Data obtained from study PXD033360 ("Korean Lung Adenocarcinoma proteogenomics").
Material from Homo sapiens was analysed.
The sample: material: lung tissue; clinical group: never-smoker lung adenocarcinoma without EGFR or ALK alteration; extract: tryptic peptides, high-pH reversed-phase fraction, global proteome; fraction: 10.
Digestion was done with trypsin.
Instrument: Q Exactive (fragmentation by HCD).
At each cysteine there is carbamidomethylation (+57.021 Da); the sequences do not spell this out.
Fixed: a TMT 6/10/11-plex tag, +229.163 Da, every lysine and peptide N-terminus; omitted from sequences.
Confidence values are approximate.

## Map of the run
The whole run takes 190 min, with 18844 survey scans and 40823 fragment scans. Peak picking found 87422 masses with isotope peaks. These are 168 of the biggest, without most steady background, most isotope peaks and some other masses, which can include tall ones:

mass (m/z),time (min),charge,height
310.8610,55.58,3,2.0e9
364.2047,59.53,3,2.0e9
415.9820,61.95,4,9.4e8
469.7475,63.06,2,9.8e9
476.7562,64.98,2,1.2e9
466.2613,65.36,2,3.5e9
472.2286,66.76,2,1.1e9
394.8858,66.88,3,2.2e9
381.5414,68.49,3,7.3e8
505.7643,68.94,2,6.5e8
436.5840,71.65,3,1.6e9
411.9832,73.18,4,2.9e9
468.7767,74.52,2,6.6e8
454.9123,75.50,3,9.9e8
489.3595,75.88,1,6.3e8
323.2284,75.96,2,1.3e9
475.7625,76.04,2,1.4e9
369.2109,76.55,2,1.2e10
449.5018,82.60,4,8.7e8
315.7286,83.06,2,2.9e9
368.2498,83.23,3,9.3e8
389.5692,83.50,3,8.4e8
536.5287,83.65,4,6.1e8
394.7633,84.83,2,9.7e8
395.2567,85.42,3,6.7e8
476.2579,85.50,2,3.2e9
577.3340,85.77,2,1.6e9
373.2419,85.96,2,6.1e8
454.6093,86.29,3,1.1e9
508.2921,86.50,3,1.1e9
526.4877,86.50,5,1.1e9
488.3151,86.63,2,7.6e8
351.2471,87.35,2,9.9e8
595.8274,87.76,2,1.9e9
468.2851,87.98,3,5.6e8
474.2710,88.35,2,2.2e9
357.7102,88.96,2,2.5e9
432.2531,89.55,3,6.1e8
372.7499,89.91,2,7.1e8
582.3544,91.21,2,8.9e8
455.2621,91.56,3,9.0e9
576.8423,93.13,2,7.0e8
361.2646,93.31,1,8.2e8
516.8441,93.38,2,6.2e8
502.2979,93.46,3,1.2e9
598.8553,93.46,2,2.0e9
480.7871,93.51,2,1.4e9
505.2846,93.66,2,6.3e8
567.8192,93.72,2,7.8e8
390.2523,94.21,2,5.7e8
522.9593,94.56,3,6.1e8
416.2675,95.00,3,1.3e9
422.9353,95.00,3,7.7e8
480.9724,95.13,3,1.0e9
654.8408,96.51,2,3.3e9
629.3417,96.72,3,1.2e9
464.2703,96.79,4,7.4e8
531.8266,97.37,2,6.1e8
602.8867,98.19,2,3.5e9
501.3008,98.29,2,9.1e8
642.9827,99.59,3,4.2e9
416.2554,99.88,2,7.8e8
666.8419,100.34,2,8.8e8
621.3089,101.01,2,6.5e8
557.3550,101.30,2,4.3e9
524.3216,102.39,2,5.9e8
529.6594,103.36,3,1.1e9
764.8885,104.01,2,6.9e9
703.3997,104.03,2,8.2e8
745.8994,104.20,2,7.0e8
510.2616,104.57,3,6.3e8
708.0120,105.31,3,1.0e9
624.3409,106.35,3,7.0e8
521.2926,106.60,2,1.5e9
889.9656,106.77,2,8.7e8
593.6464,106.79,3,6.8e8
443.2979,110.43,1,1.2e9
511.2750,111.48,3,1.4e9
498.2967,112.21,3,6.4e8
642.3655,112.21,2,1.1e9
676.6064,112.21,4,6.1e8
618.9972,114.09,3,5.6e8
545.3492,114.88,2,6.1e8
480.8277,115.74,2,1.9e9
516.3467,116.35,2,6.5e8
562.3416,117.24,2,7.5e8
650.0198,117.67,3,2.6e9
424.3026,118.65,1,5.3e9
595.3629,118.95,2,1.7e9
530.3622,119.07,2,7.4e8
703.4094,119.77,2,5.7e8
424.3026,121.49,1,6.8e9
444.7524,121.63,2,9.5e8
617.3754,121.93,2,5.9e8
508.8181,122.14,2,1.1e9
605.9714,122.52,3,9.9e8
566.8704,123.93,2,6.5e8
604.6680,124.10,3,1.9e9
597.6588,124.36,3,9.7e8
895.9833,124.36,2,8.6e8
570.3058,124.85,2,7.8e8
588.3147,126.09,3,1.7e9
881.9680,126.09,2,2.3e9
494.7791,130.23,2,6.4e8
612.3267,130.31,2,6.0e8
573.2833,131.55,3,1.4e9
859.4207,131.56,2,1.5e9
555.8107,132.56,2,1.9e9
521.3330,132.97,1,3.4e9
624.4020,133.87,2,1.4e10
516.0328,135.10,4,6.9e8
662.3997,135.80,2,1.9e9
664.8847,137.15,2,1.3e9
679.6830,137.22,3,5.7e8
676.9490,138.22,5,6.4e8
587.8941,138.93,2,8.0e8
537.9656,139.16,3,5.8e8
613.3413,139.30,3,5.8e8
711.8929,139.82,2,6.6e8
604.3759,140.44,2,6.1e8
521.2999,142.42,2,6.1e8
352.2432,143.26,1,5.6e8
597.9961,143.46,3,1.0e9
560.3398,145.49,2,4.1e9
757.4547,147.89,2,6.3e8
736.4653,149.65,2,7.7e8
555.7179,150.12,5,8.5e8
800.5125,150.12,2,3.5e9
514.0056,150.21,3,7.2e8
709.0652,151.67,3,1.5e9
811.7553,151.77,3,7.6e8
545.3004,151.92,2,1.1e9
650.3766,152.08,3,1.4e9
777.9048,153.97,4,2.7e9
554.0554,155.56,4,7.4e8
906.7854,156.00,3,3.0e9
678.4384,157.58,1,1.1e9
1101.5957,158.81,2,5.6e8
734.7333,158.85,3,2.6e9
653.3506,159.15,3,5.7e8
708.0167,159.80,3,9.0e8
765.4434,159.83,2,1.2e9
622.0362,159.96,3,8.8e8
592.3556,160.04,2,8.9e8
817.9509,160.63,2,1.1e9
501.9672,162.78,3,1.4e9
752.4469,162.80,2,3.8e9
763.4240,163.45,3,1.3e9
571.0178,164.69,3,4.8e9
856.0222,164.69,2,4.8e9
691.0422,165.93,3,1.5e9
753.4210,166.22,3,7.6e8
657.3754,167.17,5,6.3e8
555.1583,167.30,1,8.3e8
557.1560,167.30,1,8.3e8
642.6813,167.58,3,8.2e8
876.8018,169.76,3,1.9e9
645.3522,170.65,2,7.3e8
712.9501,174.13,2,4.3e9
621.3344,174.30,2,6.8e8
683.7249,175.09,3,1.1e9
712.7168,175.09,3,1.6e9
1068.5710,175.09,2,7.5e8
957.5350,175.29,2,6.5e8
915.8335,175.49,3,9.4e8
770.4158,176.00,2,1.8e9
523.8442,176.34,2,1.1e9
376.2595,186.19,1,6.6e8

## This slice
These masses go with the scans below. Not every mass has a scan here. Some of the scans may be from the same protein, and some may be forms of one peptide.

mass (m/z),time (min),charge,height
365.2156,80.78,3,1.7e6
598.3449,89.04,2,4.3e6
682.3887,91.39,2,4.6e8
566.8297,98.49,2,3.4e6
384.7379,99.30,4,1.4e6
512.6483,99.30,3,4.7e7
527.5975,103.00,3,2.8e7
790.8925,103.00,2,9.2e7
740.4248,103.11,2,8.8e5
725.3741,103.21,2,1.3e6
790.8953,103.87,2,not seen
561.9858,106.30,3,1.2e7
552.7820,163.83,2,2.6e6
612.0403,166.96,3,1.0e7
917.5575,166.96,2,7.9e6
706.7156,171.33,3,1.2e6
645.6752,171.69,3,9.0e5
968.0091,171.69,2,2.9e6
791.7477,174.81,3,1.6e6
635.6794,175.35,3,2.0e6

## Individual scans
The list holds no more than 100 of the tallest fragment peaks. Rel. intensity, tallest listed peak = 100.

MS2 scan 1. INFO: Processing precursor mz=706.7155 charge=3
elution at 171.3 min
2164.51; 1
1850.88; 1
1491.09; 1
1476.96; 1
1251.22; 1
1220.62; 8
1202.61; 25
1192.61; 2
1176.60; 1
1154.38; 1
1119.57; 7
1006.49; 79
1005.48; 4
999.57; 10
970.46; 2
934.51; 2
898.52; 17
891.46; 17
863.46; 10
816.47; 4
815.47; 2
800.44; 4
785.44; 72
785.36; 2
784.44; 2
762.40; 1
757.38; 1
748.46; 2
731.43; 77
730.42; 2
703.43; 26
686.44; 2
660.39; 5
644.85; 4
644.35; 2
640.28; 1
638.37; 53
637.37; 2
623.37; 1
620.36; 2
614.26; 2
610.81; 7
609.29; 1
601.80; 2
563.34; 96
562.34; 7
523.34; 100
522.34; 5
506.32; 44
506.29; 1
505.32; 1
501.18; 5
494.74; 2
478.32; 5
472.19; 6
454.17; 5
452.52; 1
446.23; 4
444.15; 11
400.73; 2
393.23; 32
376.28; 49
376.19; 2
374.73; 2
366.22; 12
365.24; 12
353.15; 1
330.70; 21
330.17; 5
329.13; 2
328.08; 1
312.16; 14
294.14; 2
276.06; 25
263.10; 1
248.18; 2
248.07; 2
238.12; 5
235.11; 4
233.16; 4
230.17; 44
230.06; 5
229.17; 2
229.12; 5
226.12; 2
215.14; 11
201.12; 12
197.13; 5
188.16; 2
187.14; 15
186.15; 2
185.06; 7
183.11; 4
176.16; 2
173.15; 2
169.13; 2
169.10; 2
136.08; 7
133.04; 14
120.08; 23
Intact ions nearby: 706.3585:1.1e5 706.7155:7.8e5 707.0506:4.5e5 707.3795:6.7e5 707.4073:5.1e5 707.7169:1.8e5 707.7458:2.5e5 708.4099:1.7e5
Best match: YLGPACDLTLFDFK (almost certain, 99%)
Assignments:
376.28 → y1 +K
523.34 → y2 +F
638.37 → y3 +D
785.44 → y4 +F
898.52 → y5 +L
999.57 → y6 +T
863.46 → y13^2+
393.23 → b1 +Y
506.32 → b2 +L
563.34 → b3 +G
660.39 → b4 +P
731.43 → b5 +A
891.46 → b6 +C
1006.49 → b7 +D
1119.57 → b8 +L
1220.62 → b9 +T
620.36 → y3-18
1202.61 → b9-18
365.24 → a1
478.32 → a2
703.43 → a5
169.10 → internal PA
187.14 → internal LT-28
197.13 → internal LT-18
201.12 → internal DL-28
215.14 → internal LT
226.12 → internal GPA
229.12 → internal DL
235.11 → internal FD-28
248.07 → internal CD-28
263.10 → internal FD
276.06 → internal CD
312.16 → internal DLT-18
329.13 → internal PAC
330.17 → internal DLT
376.19 → internal LFD
444.15 → internal PACD
120.08 → imm F
133.04 → imm C(cam)
136.08 → imm Y
230.17 → intact tag

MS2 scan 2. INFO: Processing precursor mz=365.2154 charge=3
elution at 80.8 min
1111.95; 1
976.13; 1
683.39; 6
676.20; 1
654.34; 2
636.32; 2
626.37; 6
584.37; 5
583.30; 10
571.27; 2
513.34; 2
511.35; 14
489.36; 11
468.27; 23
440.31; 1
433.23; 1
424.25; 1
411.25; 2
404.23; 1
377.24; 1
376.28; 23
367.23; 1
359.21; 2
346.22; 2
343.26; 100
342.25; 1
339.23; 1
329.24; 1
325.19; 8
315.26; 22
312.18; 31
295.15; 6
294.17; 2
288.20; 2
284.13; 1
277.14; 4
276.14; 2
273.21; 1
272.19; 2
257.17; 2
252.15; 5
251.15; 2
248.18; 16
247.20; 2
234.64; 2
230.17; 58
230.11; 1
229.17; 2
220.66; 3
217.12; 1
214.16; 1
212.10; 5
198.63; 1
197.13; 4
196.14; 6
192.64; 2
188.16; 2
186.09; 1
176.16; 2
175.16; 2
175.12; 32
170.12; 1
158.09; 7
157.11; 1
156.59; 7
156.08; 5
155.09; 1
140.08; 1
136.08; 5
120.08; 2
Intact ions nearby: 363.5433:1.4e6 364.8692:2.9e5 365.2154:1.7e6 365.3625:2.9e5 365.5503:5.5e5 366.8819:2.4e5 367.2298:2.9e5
Best match: IPADGVHR (almost certain, 99%)
Assignments:
175.12 → y1 +R
312.18 → y2 +H
156.59 → y2^2+
411.25 → y3 +V
468.27 → y4 +G
234.64 → y4^2+
583.30 → y5 +D
654.34 → y6 +A
343.26 → b1 +I
440.31 → b2 +P
511.35 → b3 +A
626.37 → b4 +D
683.39 → b5 +G
157.11 → y1-18
158.09 → y1-17
294.17 → y2-18
295.15 → y2-17
636.32 → y6-18
315.26 → a1
359.21 → p-18^3+
284.13 → internal PAD
230.17 → intact tag

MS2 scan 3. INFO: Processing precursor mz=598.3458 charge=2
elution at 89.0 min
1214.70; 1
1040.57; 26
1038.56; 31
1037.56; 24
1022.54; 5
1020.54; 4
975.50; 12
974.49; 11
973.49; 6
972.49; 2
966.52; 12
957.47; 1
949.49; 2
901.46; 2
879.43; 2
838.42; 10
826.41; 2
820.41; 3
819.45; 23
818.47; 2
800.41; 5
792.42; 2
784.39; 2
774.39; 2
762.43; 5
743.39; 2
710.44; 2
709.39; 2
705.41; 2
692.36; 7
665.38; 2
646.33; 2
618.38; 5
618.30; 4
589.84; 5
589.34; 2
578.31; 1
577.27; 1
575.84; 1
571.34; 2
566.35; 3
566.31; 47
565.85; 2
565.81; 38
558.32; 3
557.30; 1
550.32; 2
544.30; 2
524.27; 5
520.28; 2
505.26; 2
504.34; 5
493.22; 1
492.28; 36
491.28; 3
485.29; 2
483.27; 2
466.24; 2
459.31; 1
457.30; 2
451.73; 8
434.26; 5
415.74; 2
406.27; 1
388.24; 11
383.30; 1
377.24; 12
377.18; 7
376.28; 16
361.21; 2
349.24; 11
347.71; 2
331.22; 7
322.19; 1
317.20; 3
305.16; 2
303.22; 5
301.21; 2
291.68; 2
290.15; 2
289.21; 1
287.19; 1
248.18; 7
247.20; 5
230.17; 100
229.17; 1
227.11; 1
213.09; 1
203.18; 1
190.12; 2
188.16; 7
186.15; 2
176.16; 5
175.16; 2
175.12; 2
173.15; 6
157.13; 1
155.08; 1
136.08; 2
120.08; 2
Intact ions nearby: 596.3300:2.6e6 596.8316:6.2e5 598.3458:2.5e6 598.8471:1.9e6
Best match: FGGSNQK (almost certain, 99%)
Assignments:
376.28 → y1 +K
504.34 → y2 +Q
618.38 → y3 +N
705.41 → y4 +S
762.43 → y5 +G
819.45 → y6 +G
377.24 → b1 +F
434.26 → b2 +G
491.28 → b3 +G
578.31 → b4 +S
692.36 → b5 +N
820.41 → b6 +Q
349.24 → a1
406.27 → a2
550.32 → a4
792.42 → a6
589.34 → p-18^2+
589.84 → p-17^2+
120.08 → imm F
230.17 → intact tag

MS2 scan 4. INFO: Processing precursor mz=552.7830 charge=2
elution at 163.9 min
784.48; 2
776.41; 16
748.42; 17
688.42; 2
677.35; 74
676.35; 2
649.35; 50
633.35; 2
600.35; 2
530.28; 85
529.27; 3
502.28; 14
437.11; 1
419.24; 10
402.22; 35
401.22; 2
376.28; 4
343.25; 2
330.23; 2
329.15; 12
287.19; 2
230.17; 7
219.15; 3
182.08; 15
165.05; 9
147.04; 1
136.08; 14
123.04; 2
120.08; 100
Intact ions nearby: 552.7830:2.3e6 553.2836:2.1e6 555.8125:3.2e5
Best match: GDQFVFY (almost certain, 99%)
Assignments:
182.08 → y1 +Y
329.15 → y2 +F
287.19 → b1 +G
402.22 → b2 +D
530.28 → b3 +Q
677.35 → b4 +F
776.41 → b5 +V
502.28 → a3
649.35 → a4
748.42 → a5
120.08 → imm F
136.08 → imm Y
230.17 → intact tag

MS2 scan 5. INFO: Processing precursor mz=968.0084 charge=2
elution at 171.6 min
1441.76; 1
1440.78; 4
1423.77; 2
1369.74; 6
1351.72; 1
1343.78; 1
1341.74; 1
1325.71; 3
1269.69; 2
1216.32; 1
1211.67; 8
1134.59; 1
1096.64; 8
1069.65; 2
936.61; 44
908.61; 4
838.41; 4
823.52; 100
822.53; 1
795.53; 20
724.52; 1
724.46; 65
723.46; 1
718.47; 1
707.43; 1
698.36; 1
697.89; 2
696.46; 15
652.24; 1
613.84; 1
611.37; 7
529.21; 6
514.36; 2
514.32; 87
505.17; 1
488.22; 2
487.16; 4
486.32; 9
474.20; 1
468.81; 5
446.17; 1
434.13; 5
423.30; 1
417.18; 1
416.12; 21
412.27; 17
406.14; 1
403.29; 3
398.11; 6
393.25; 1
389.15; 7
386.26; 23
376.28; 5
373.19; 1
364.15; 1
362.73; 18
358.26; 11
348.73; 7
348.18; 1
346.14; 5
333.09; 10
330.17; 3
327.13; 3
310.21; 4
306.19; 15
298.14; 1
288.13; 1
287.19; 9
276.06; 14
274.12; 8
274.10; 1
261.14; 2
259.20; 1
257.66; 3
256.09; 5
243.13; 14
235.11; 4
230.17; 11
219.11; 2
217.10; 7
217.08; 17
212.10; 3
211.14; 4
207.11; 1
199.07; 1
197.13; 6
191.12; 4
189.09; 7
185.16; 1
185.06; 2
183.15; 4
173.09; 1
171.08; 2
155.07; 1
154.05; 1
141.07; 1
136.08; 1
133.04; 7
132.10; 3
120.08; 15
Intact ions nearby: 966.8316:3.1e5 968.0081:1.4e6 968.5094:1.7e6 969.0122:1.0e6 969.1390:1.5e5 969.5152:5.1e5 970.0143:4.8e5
Best match: GVQPLVICDGTAFSEL (almost certain, 99%)
Assignments:
132.10 → y1 +L
261.14 → y2 +E
348.18 → y3 +S
287.19 → b1 +G
386.26 → b2 +V
514.32 → b3 +Q
611.37 → b4 +P
724.46 → b5 +L
823.52 → b6 +V
936.61 → b7 +I
1096.64 → b8 +C
1211.67 → b9 +D
1369.74 → b11 +GT
1440.78 → b12 +A
243.13 → y2-18
330.17 → y3-18
707.43 → b5-17
1351.72 → b11-18
259.20 → a1
358.26 → a2
486.32 → a3
696.46 → a5
795.53 → a6
908.61 → a7
1341.74 → a11
173.09 → internal TA
183.15 → internal PL-28
189.09 → internal SE-28
191.12 → internal AF-28
199.07 → internal SE-18
207.11 → internal FS-28
211.14 → internal PL
217.08 → internal SE
217.10 → internal FS-18
219.11 → internal AF
235.11 → internal FS
256.09 → internal DGT-18
274.10 → internal DGT
274.12 → internal IC
276.06 → internal CD
310.21 → internal PLV
333.09 → internal CDG
346.14 → internal FSE-18
364.15 → internal FSE
373.19 → internal VIC
389.15 → internal ICD
423.30 → internal PLVI
434.13 → internal CDGT
446.17 → internal ICDG
488.22 → internal VICD
698.36 → internal PLVICD
120.08 → imm F
133.04 → imm C(cam)
230.17 → intact tag

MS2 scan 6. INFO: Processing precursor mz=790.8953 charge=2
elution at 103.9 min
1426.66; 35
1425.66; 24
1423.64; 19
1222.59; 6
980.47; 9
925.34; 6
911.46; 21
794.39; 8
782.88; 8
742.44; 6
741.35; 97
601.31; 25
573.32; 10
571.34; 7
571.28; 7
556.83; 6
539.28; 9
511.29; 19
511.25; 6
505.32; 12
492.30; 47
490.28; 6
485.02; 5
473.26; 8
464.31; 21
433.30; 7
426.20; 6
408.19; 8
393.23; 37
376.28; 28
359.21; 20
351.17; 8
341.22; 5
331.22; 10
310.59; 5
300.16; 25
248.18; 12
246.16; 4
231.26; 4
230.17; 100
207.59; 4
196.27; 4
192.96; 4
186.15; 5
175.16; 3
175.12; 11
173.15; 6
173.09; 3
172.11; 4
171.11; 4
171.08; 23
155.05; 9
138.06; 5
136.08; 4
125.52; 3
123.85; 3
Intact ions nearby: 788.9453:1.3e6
Best match: ENQWCEEK (almost certain, 99%)
Assignments:
376.28 → y1 +K
505.32 → y2 +E
794.39 → y4 +CE
980.47 → y5 +W
359.21 → b1 +E
473.26 → b2 +N
601.31 → b3 +Q
331.22 → a1
573.32 → a3
230.17 → intact tag

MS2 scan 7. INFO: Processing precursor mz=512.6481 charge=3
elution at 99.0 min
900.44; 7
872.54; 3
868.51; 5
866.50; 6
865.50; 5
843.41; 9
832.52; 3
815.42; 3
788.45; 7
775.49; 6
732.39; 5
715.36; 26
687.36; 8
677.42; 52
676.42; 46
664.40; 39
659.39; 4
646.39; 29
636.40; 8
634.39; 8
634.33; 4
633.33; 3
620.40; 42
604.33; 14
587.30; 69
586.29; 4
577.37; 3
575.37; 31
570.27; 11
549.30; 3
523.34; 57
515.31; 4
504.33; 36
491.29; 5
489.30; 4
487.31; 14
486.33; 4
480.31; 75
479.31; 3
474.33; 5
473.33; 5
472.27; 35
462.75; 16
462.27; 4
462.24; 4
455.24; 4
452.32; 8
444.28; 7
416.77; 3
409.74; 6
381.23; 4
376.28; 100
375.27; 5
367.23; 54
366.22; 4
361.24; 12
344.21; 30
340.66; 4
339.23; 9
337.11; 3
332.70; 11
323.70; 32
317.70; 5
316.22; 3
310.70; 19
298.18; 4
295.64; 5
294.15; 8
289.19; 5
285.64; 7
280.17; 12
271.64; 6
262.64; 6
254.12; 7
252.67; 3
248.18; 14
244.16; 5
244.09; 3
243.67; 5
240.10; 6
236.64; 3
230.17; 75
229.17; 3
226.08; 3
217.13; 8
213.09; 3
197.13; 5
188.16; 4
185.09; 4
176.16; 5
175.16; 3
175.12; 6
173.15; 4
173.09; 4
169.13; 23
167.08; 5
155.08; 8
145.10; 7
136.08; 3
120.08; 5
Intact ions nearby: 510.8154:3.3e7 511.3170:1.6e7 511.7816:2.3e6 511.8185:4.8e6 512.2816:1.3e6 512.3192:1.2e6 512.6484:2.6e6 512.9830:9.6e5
Best match: HLPSPQLGTK (highly likely, 95%)
Assignments:
376.28 → y1 +K
775.49 → y5
872.54 → y6 +P
367.23 → b1 +H
480.31 → b2 +L
577.37 → b3 +P
289.19 → b3^2+
664.40 → b4 +S
332.70 → b4^2+
381.23 → b5^2+ +P
646.39 → b4-18
323.70 → b4-18^2+
339.23 → a1
452.32 → a2
636.40 → a4
280.17 → internal LPS-18
298.18 → internal LPS
230.17 → intact tag

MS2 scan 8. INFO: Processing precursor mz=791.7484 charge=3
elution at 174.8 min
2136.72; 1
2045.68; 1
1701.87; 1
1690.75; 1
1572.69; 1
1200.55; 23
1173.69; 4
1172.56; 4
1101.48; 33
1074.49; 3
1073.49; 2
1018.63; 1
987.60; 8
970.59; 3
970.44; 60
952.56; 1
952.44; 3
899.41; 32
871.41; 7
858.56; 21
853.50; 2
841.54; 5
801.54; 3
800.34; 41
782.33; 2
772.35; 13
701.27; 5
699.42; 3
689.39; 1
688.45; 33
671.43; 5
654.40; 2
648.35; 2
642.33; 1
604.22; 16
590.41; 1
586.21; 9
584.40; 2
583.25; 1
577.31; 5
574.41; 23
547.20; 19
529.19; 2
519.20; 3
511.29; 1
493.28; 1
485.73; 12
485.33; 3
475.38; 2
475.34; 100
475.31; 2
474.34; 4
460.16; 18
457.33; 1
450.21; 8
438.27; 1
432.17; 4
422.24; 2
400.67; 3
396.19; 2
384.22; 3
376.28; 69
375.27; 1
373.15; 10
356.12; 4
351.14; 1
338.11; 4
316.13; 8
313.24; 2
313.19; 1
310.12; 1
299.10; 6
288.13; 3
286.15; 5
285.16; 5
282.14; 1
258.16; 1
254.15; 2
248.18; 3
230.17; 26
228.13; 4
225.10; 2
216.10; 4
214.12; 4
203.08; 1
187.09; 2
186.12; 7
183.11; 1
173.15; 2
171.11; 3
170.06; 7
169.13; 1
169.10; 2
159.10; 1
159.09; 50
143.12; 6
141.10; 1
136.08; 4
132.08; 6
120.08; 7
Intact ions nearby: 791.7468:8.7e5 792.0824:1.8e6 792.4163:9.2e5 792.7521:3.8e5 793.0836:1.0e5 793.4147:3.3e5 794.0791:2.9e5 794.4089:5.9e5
Best match: unknown

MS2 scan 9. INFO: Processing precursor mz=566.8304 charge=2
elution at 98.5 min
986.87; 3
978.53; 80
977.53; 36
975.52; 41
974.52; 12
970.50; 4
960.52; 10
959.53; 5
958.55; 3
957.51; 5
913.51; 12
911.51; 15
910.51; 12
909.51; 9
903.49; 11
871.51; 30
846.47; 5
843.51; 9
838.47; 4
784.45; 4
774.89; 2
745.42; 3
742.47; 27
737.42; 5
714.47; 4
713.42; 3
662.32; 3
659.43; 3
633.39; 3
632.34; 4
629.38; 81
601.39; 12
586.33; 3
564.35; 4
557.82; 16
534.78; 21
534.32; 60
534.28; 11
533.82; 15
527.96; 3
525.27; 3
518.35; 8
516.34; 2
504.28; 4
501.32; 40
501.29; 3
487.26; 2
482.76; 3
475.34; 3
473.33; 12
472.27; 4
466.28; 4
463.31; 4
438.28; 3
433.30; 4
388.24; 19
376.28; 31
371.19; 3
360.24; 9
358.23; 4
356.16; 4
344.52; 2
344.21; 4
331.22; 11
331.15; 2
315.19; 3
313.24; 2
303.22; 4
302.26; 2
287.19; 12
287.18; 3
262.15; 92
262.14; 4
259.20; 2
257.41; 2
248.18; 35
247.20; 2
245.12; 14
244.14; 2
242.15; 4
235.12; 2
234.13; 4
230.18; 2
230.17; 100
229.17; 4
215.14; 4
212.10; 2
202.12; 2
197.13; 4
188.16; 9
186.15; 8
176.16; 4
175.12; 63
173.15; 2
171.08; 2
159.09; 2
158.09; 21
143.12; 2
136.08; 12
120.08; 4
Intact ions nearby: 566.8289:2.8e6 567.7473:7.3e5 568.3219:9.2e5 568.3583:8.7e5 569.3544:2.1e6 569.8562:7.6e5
Best match: GTLQLESR (almost certain, 99%)
Assignments:
175.12 → y1 +R
262.15 → y2 +S
504.28 → y4 +LE
632.34 → y5 +Q
745.42 → y6 +L
846.47 → y7 +T
287.19 → b1 +G
388.24 → b2 +T
501.32 → b3 +L
629.38 → b4 +Q
742.47 → b5 +L
871.51 → b6 +E
958.55 → b7 +S
158.09 → y1-17
244.14 → y2-18
245.12 → y2-17
259.20 → a1
360.24 → a2
473.33 → a3
601.39 → a4
714.47 → a5
843.51 → a6
557.82 → p-18^2+
371.19 → internal QLE
230.17 → intact tag

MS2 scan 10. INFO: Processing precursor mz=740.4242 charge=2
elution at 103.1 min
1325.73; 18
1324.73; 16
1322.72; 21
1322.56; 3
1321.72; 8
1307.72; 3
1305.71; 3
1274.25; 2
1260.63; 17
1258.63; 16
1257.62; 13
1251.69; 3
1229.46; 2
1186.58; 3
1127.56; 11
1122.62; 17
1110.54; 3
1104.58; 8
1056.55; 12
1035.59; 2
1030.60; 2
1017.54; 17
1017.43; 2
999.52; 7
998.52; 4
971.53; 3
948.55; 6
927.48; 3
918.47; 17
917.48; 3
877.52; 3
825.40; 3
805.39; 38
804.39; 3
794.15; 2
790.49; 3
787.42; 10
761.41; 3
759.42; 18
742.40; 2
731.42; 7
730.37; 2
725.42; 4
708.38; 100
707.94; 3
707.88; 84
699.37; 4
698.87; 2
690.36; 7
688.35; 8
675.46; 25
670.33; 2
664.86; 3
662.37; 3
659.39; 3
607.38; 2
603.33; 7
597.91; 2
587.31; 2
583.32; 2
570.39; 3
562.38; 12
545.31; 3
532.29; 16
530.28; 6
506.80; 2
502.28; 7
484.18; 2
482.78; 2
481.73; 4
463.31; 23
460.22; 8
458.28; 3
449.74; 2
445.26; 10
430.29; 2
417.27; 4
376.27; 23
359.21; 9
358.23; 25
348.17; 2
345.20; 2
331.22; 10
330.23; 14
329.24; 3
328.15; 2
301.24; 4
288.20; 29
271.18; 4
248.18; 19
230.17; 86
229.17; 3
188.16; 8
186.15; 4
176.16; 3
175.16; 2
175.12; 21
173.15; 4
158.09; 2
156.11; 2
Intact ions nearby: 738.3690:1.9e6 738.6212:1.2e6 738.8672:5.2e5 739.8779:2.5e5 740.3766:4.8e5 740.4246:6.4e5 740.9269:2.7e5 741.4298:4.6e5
Best match: QSSASDLVSK (almost certain, 99%)
Assignments:
376.27 → y1 +K
463.31 → y2 +S
562.38 → y3 +V
675.46 → y4 +L
790.49 → y5 +D
877.52 → y6 +S
948.55 → y7 +A
1035.59 → y8 +S
1122.62 → y9 +S
358.23 → b1 +Q
445.26 → b2 +S
532.29 → b3 +S
603.33 → b4 +A
690.36 → b5 +S
805.39 → b6 +D
918.47 → b7 +L
1017.54 → b8 +V
1104.58 → b9 +S
999.52 → b8-18
330.23 → a1
417.27 → a2
662.37 → a5
731.42 → p-18^2+
230.17 → intact tag

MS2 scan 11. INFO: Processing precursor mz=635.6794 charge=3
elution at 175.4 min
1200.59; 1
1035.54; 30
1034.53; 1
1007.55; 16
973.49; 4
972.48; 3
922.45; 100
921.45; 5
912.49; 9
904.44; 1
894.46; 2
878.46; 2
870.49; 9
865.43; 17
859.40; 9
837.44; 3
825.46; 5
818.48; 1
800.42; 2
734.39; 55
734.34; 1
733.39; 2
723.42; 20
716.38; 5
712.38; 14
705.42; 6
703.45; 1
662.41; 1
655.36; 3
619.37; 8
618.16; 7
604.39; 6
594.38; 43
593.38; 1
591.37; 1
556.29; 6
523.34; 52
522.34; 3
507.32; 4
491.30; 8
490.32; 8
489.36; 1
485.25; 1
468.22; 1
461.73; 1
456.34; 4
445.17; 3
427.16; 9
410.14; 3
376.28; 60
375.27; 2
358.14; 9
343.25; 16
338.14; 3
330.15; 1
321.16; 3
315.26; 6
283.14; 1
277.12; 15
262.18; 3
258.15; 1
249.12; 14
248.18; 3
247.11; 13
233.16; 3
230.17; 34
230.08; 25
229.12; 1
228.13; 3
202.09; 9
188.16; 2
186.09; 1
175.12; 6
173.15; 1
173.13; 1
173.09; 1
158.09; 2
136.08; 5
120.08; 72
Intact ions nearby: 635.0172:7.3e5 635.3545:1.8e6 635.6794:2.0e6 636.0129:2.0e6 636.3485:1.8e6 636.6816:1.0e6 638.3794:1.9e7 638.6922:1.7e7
Best match: LFEDMGLFEAFK (almost certain, 99%)
Assignments:
376.28 → y1 +K
523.34 → y2 +F
262.18 → y2^2+
594.38 → y3 +A
723.42 → y4 +E
870.49 → y5 +F
343.25 → b1 +L
490.32 → b2 +F
619.37 → b3 +E
734.39 → b4 +D
865.43 → b5 +M
922.45 → b6 +G
1035.54 → b7 +L
705.42 → y4-18
716.38 → b4-18
904.44 → b6-18
315.26 → a1
591.37 → a3
837.44 → a5
894.46 → a6
1007.55 → a7
249.12 → internal FE-28
277.12 → internal FE
120.08 → imm F
230.17 → intact tag

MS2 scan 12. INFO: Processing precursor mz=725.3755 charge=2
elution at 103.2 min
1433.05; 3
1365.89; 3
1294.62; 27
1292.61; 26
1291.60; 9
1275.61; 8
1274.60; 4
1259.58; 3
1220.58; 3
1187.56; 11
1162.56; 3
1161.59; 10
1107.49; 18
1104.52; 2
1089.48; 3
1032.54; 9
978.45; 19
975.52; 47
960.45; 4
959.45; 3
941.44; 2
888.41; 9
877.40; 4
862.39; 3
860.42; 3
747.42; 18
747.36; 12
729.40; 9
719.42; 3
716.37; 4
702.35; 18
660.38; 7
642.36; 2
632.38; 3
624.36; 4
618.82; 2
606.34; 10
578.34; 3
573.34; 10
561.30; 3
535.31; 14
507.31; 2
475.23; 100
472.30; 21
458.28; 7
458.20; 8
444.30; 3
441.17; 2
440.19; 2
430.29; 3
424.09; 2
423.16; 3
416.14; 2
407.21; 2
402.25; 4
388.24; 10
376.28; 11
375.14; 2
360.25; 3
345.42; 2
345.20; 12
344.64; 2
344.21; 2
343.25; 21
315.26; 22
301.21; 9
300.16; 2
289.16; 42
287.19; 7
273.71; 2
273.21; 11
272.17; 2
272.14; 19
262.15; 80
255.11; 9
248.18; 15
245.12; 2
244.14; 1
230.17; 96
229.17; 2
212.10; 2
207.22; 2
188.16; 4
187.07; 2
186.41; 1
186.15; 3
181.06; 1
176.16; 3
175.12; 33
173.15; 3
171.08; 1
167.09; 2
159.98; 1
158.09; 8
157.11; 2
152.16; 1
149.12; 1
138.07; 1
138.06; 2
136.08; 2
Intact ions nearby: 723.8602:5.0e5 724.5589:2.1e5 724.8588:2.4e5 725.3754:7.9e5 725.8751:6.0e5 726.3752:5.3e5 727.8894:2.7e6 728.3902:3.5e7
Best match: IETSSLDGENR (almost certain, 99%)
Assignments:
175.12 → y1 +R
289.16 → y2 +N
475.23 → y4 +GE
877.40 → y8
978.45 → y9 +T
1107.49 → y10 +E
343.25 → b1 +I
472.30 → b2 +E
573.34 → b3 +T
660.38 → b4 +S
975.52 → b7 +SLD
1032.54 → b8 +G
1161.59 → b9 +E
157.11 → y1-18
158.09 → y1-17
272.14 → y2-17
458.20 → y4-17
1089.48 → y10-18
642.36 → b4-18
729.40 → b5-18
315.26 → a1
444.30 → a2
632.38 → a4
716.37 → p-18^2+
187.07 → internal GE
416.14 → internal DGEN
230.17 → intact tag

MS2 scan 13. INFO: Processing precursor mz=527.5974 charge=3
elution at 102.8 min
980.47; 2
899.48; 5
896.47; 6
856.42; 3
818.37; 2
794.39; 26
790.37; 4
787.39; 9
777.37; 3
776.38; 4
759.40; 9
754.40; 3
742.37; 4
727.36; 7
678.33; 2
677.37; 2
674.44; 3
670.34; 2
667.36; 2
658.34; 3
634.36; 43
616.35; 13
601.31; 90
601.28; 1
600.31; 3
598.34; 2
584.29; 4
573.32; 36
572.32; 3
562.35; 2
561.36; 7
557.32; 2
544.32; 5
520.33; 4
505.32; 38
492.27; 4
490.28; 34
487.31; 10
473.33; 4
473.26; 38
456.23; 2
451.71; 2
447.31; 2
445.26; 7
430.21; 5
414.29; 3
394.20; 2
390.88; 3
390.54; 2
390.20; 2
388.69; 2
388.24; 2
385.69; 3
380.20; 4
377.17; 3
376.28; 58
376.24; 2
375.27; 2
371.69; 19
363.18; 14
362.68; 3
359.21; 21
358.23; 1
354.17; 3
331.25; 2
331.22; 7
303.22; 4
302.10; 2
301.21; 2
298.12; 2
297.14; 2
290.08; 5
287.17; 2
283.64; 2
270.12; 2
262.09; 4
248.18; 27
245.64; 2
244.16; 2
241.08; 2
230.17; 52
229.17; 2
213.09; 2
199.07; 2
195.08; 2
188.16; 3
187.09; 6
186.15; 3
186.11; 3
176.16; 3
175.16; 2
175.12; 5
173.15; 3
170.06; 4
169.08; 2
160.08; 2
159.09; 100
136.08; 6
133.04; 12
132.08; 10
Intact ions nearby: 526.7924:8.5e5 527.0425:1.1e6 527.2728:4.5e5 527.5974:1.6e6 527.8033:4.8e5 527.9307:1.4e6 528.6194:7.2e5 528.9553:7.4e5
The same neutral mass as scan 6, at another charge. The peaks in common include scan 6's b1, b2, b3, y1, y2, y4 and y5.
Best match: ENQWCEEK (almost certain, 99%)
Assignments:
376.28 → y1 +K
505.32 → y2 +E
634.36 → y3 +E
794.39 → y4 +C
980.47 → y5 +W
359.21 → b1 +E
473.26 → b2 +N
601.31 → b3 +Q
787.39 → b4 +W
487.31 → y2-18
244.16 → y2-18^2+
616.35 → y3-18
776.38 → y4-18
777.37 → y4-17
388.69 → y4-18^2+
456.23 → b2-17
584.29 → b3-17
331.22 → a1
445.26 → a2
573.32 → a3
759.40 → a4
262.09 → internal CE-28
290.08 → internal CE
133.04 → imm C(cam)
159.09 → imm W
230.17 → intact tag

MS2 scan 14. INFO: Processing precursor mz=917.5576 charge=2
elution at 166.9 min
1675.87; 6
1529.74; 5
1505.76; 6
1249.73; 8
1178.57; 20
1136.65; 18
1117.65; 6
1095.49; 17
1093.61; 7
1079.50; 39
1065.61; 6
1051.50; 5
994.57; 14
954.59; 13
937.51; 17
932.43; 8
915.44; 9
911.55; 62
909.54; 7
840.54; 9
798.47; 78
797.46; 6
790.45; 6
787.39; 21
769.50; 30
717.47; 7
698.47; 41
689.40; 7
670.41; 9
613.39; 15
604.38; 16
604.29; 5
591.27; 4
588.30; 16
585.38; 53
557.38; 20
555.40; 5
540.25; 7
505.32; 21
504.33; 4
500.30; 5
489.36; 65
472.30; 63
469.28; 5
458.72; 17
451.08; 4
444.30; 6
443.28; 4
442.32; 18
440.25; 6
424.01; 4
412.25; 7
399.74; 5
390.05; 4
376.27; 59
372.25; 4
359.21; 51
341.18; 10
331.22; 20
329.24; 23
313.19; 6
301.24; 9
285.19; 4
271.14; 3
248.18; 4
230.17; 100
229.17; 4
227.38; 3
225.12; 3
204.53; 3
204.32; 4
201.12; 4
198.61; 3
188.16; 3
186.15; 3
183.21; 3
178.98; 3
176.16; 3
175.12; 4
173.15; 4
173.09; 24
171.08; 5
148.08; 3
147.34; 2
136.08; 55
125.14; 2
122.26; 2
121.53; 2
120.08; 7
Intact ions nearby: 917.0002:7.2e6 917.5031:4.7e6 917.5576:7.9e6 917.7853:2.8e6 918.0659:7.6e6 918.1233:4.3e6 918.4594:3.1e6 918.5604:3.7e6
Best match: ELILAANYLDIK (almost certain, 99%)
Assignments:
376.27 → y1 +K
489.36 → y2 +I
604.38 → y3 +D
717.47 → y4 +L
994.57 → y6 +NY
1065.61 → y7 +A
1136.65 → y8 +A
1249.73 → y9 +L
359.21 → b1 +E
472.30 → b2 +L
585.38 → b3 +I
698.47 → b4 +L
769.50 → b5 +A
840.54 → b6 +A
954.59 → b7 +N
1117.65 → b8 +Y
331.22 → a1
444.30 → a2
557.38 → a3
136.08 → imm Y
230.17 → intact tag

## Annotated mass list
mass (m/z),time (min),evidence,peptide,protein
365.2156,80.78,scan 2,IPADGVHR,KMT2A
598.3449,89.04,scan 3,FGGSNQK,MBD1
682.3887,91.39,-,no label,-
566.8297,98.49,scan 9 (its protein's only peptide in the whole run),GTLQLESR,ASAP3 (rests on one peptide)
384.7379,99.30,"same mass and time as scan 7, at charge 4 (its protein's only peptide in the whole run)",HLPSPQLGTK,PLEKHA4 (rests on one peptide)
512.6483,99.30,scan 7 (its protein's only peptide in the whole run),HLPSPQLGTK,PLEKHA4 (rests on one peptide)
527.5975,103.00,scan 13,ENQWCEEK,SKP1
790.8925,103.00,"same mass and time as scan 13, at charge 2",ENQWCEEK,SKP1
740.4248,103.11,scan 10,QSSASDLVSK,KMT2A
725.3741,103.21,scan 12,IETSSLDGENR,NID2
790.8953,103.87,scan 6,ENQWCEEK,SKP1
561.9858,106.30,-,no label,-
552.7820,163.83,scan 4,GDQFVFY,APEH
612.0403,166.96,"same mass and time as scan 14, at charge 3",ELILAANYLDIK,SKP1
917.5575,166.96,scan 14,ELILAANYLDIK,SKP1
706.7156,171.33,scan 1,YLGPACDLTLFDFK,MBD1
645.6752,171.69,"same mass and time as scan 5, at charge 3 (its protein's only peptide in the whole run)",GVQPLVICDGTAFSEL,C6orf89 (rests on one peptide)
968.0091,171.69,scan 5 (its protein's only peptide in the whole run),GVQPLVICDGTAFSEL,C6orf89 (rests on one peptide)
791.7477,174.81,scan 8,no label,-
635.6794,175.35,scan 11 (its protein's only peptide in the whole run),LFEDMGLFEAFK,PDE3A (rests on one peptide)

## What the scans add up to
- Scans 1 and 3: 2 peptides of Methyl-CpG-binding domain protein 1 (MBD1, Q9UIS9). These scans cover residues 52-65 and 362-368 of its 605 residues.
- Scans 2 and 10: 2 peptides of Histone-lysine N-methyltransferase 2A (KMT2A, Q03164). These scans cover residues 1393-1400 and 2290-2299 of its 3969 residues.
- Scans 6, 13 and 14: 2 peptides of S-phase kinase-associated protein 1 (SKP1, P63208). These scans cover residues 102-113 and 156-163 of its 163 residues.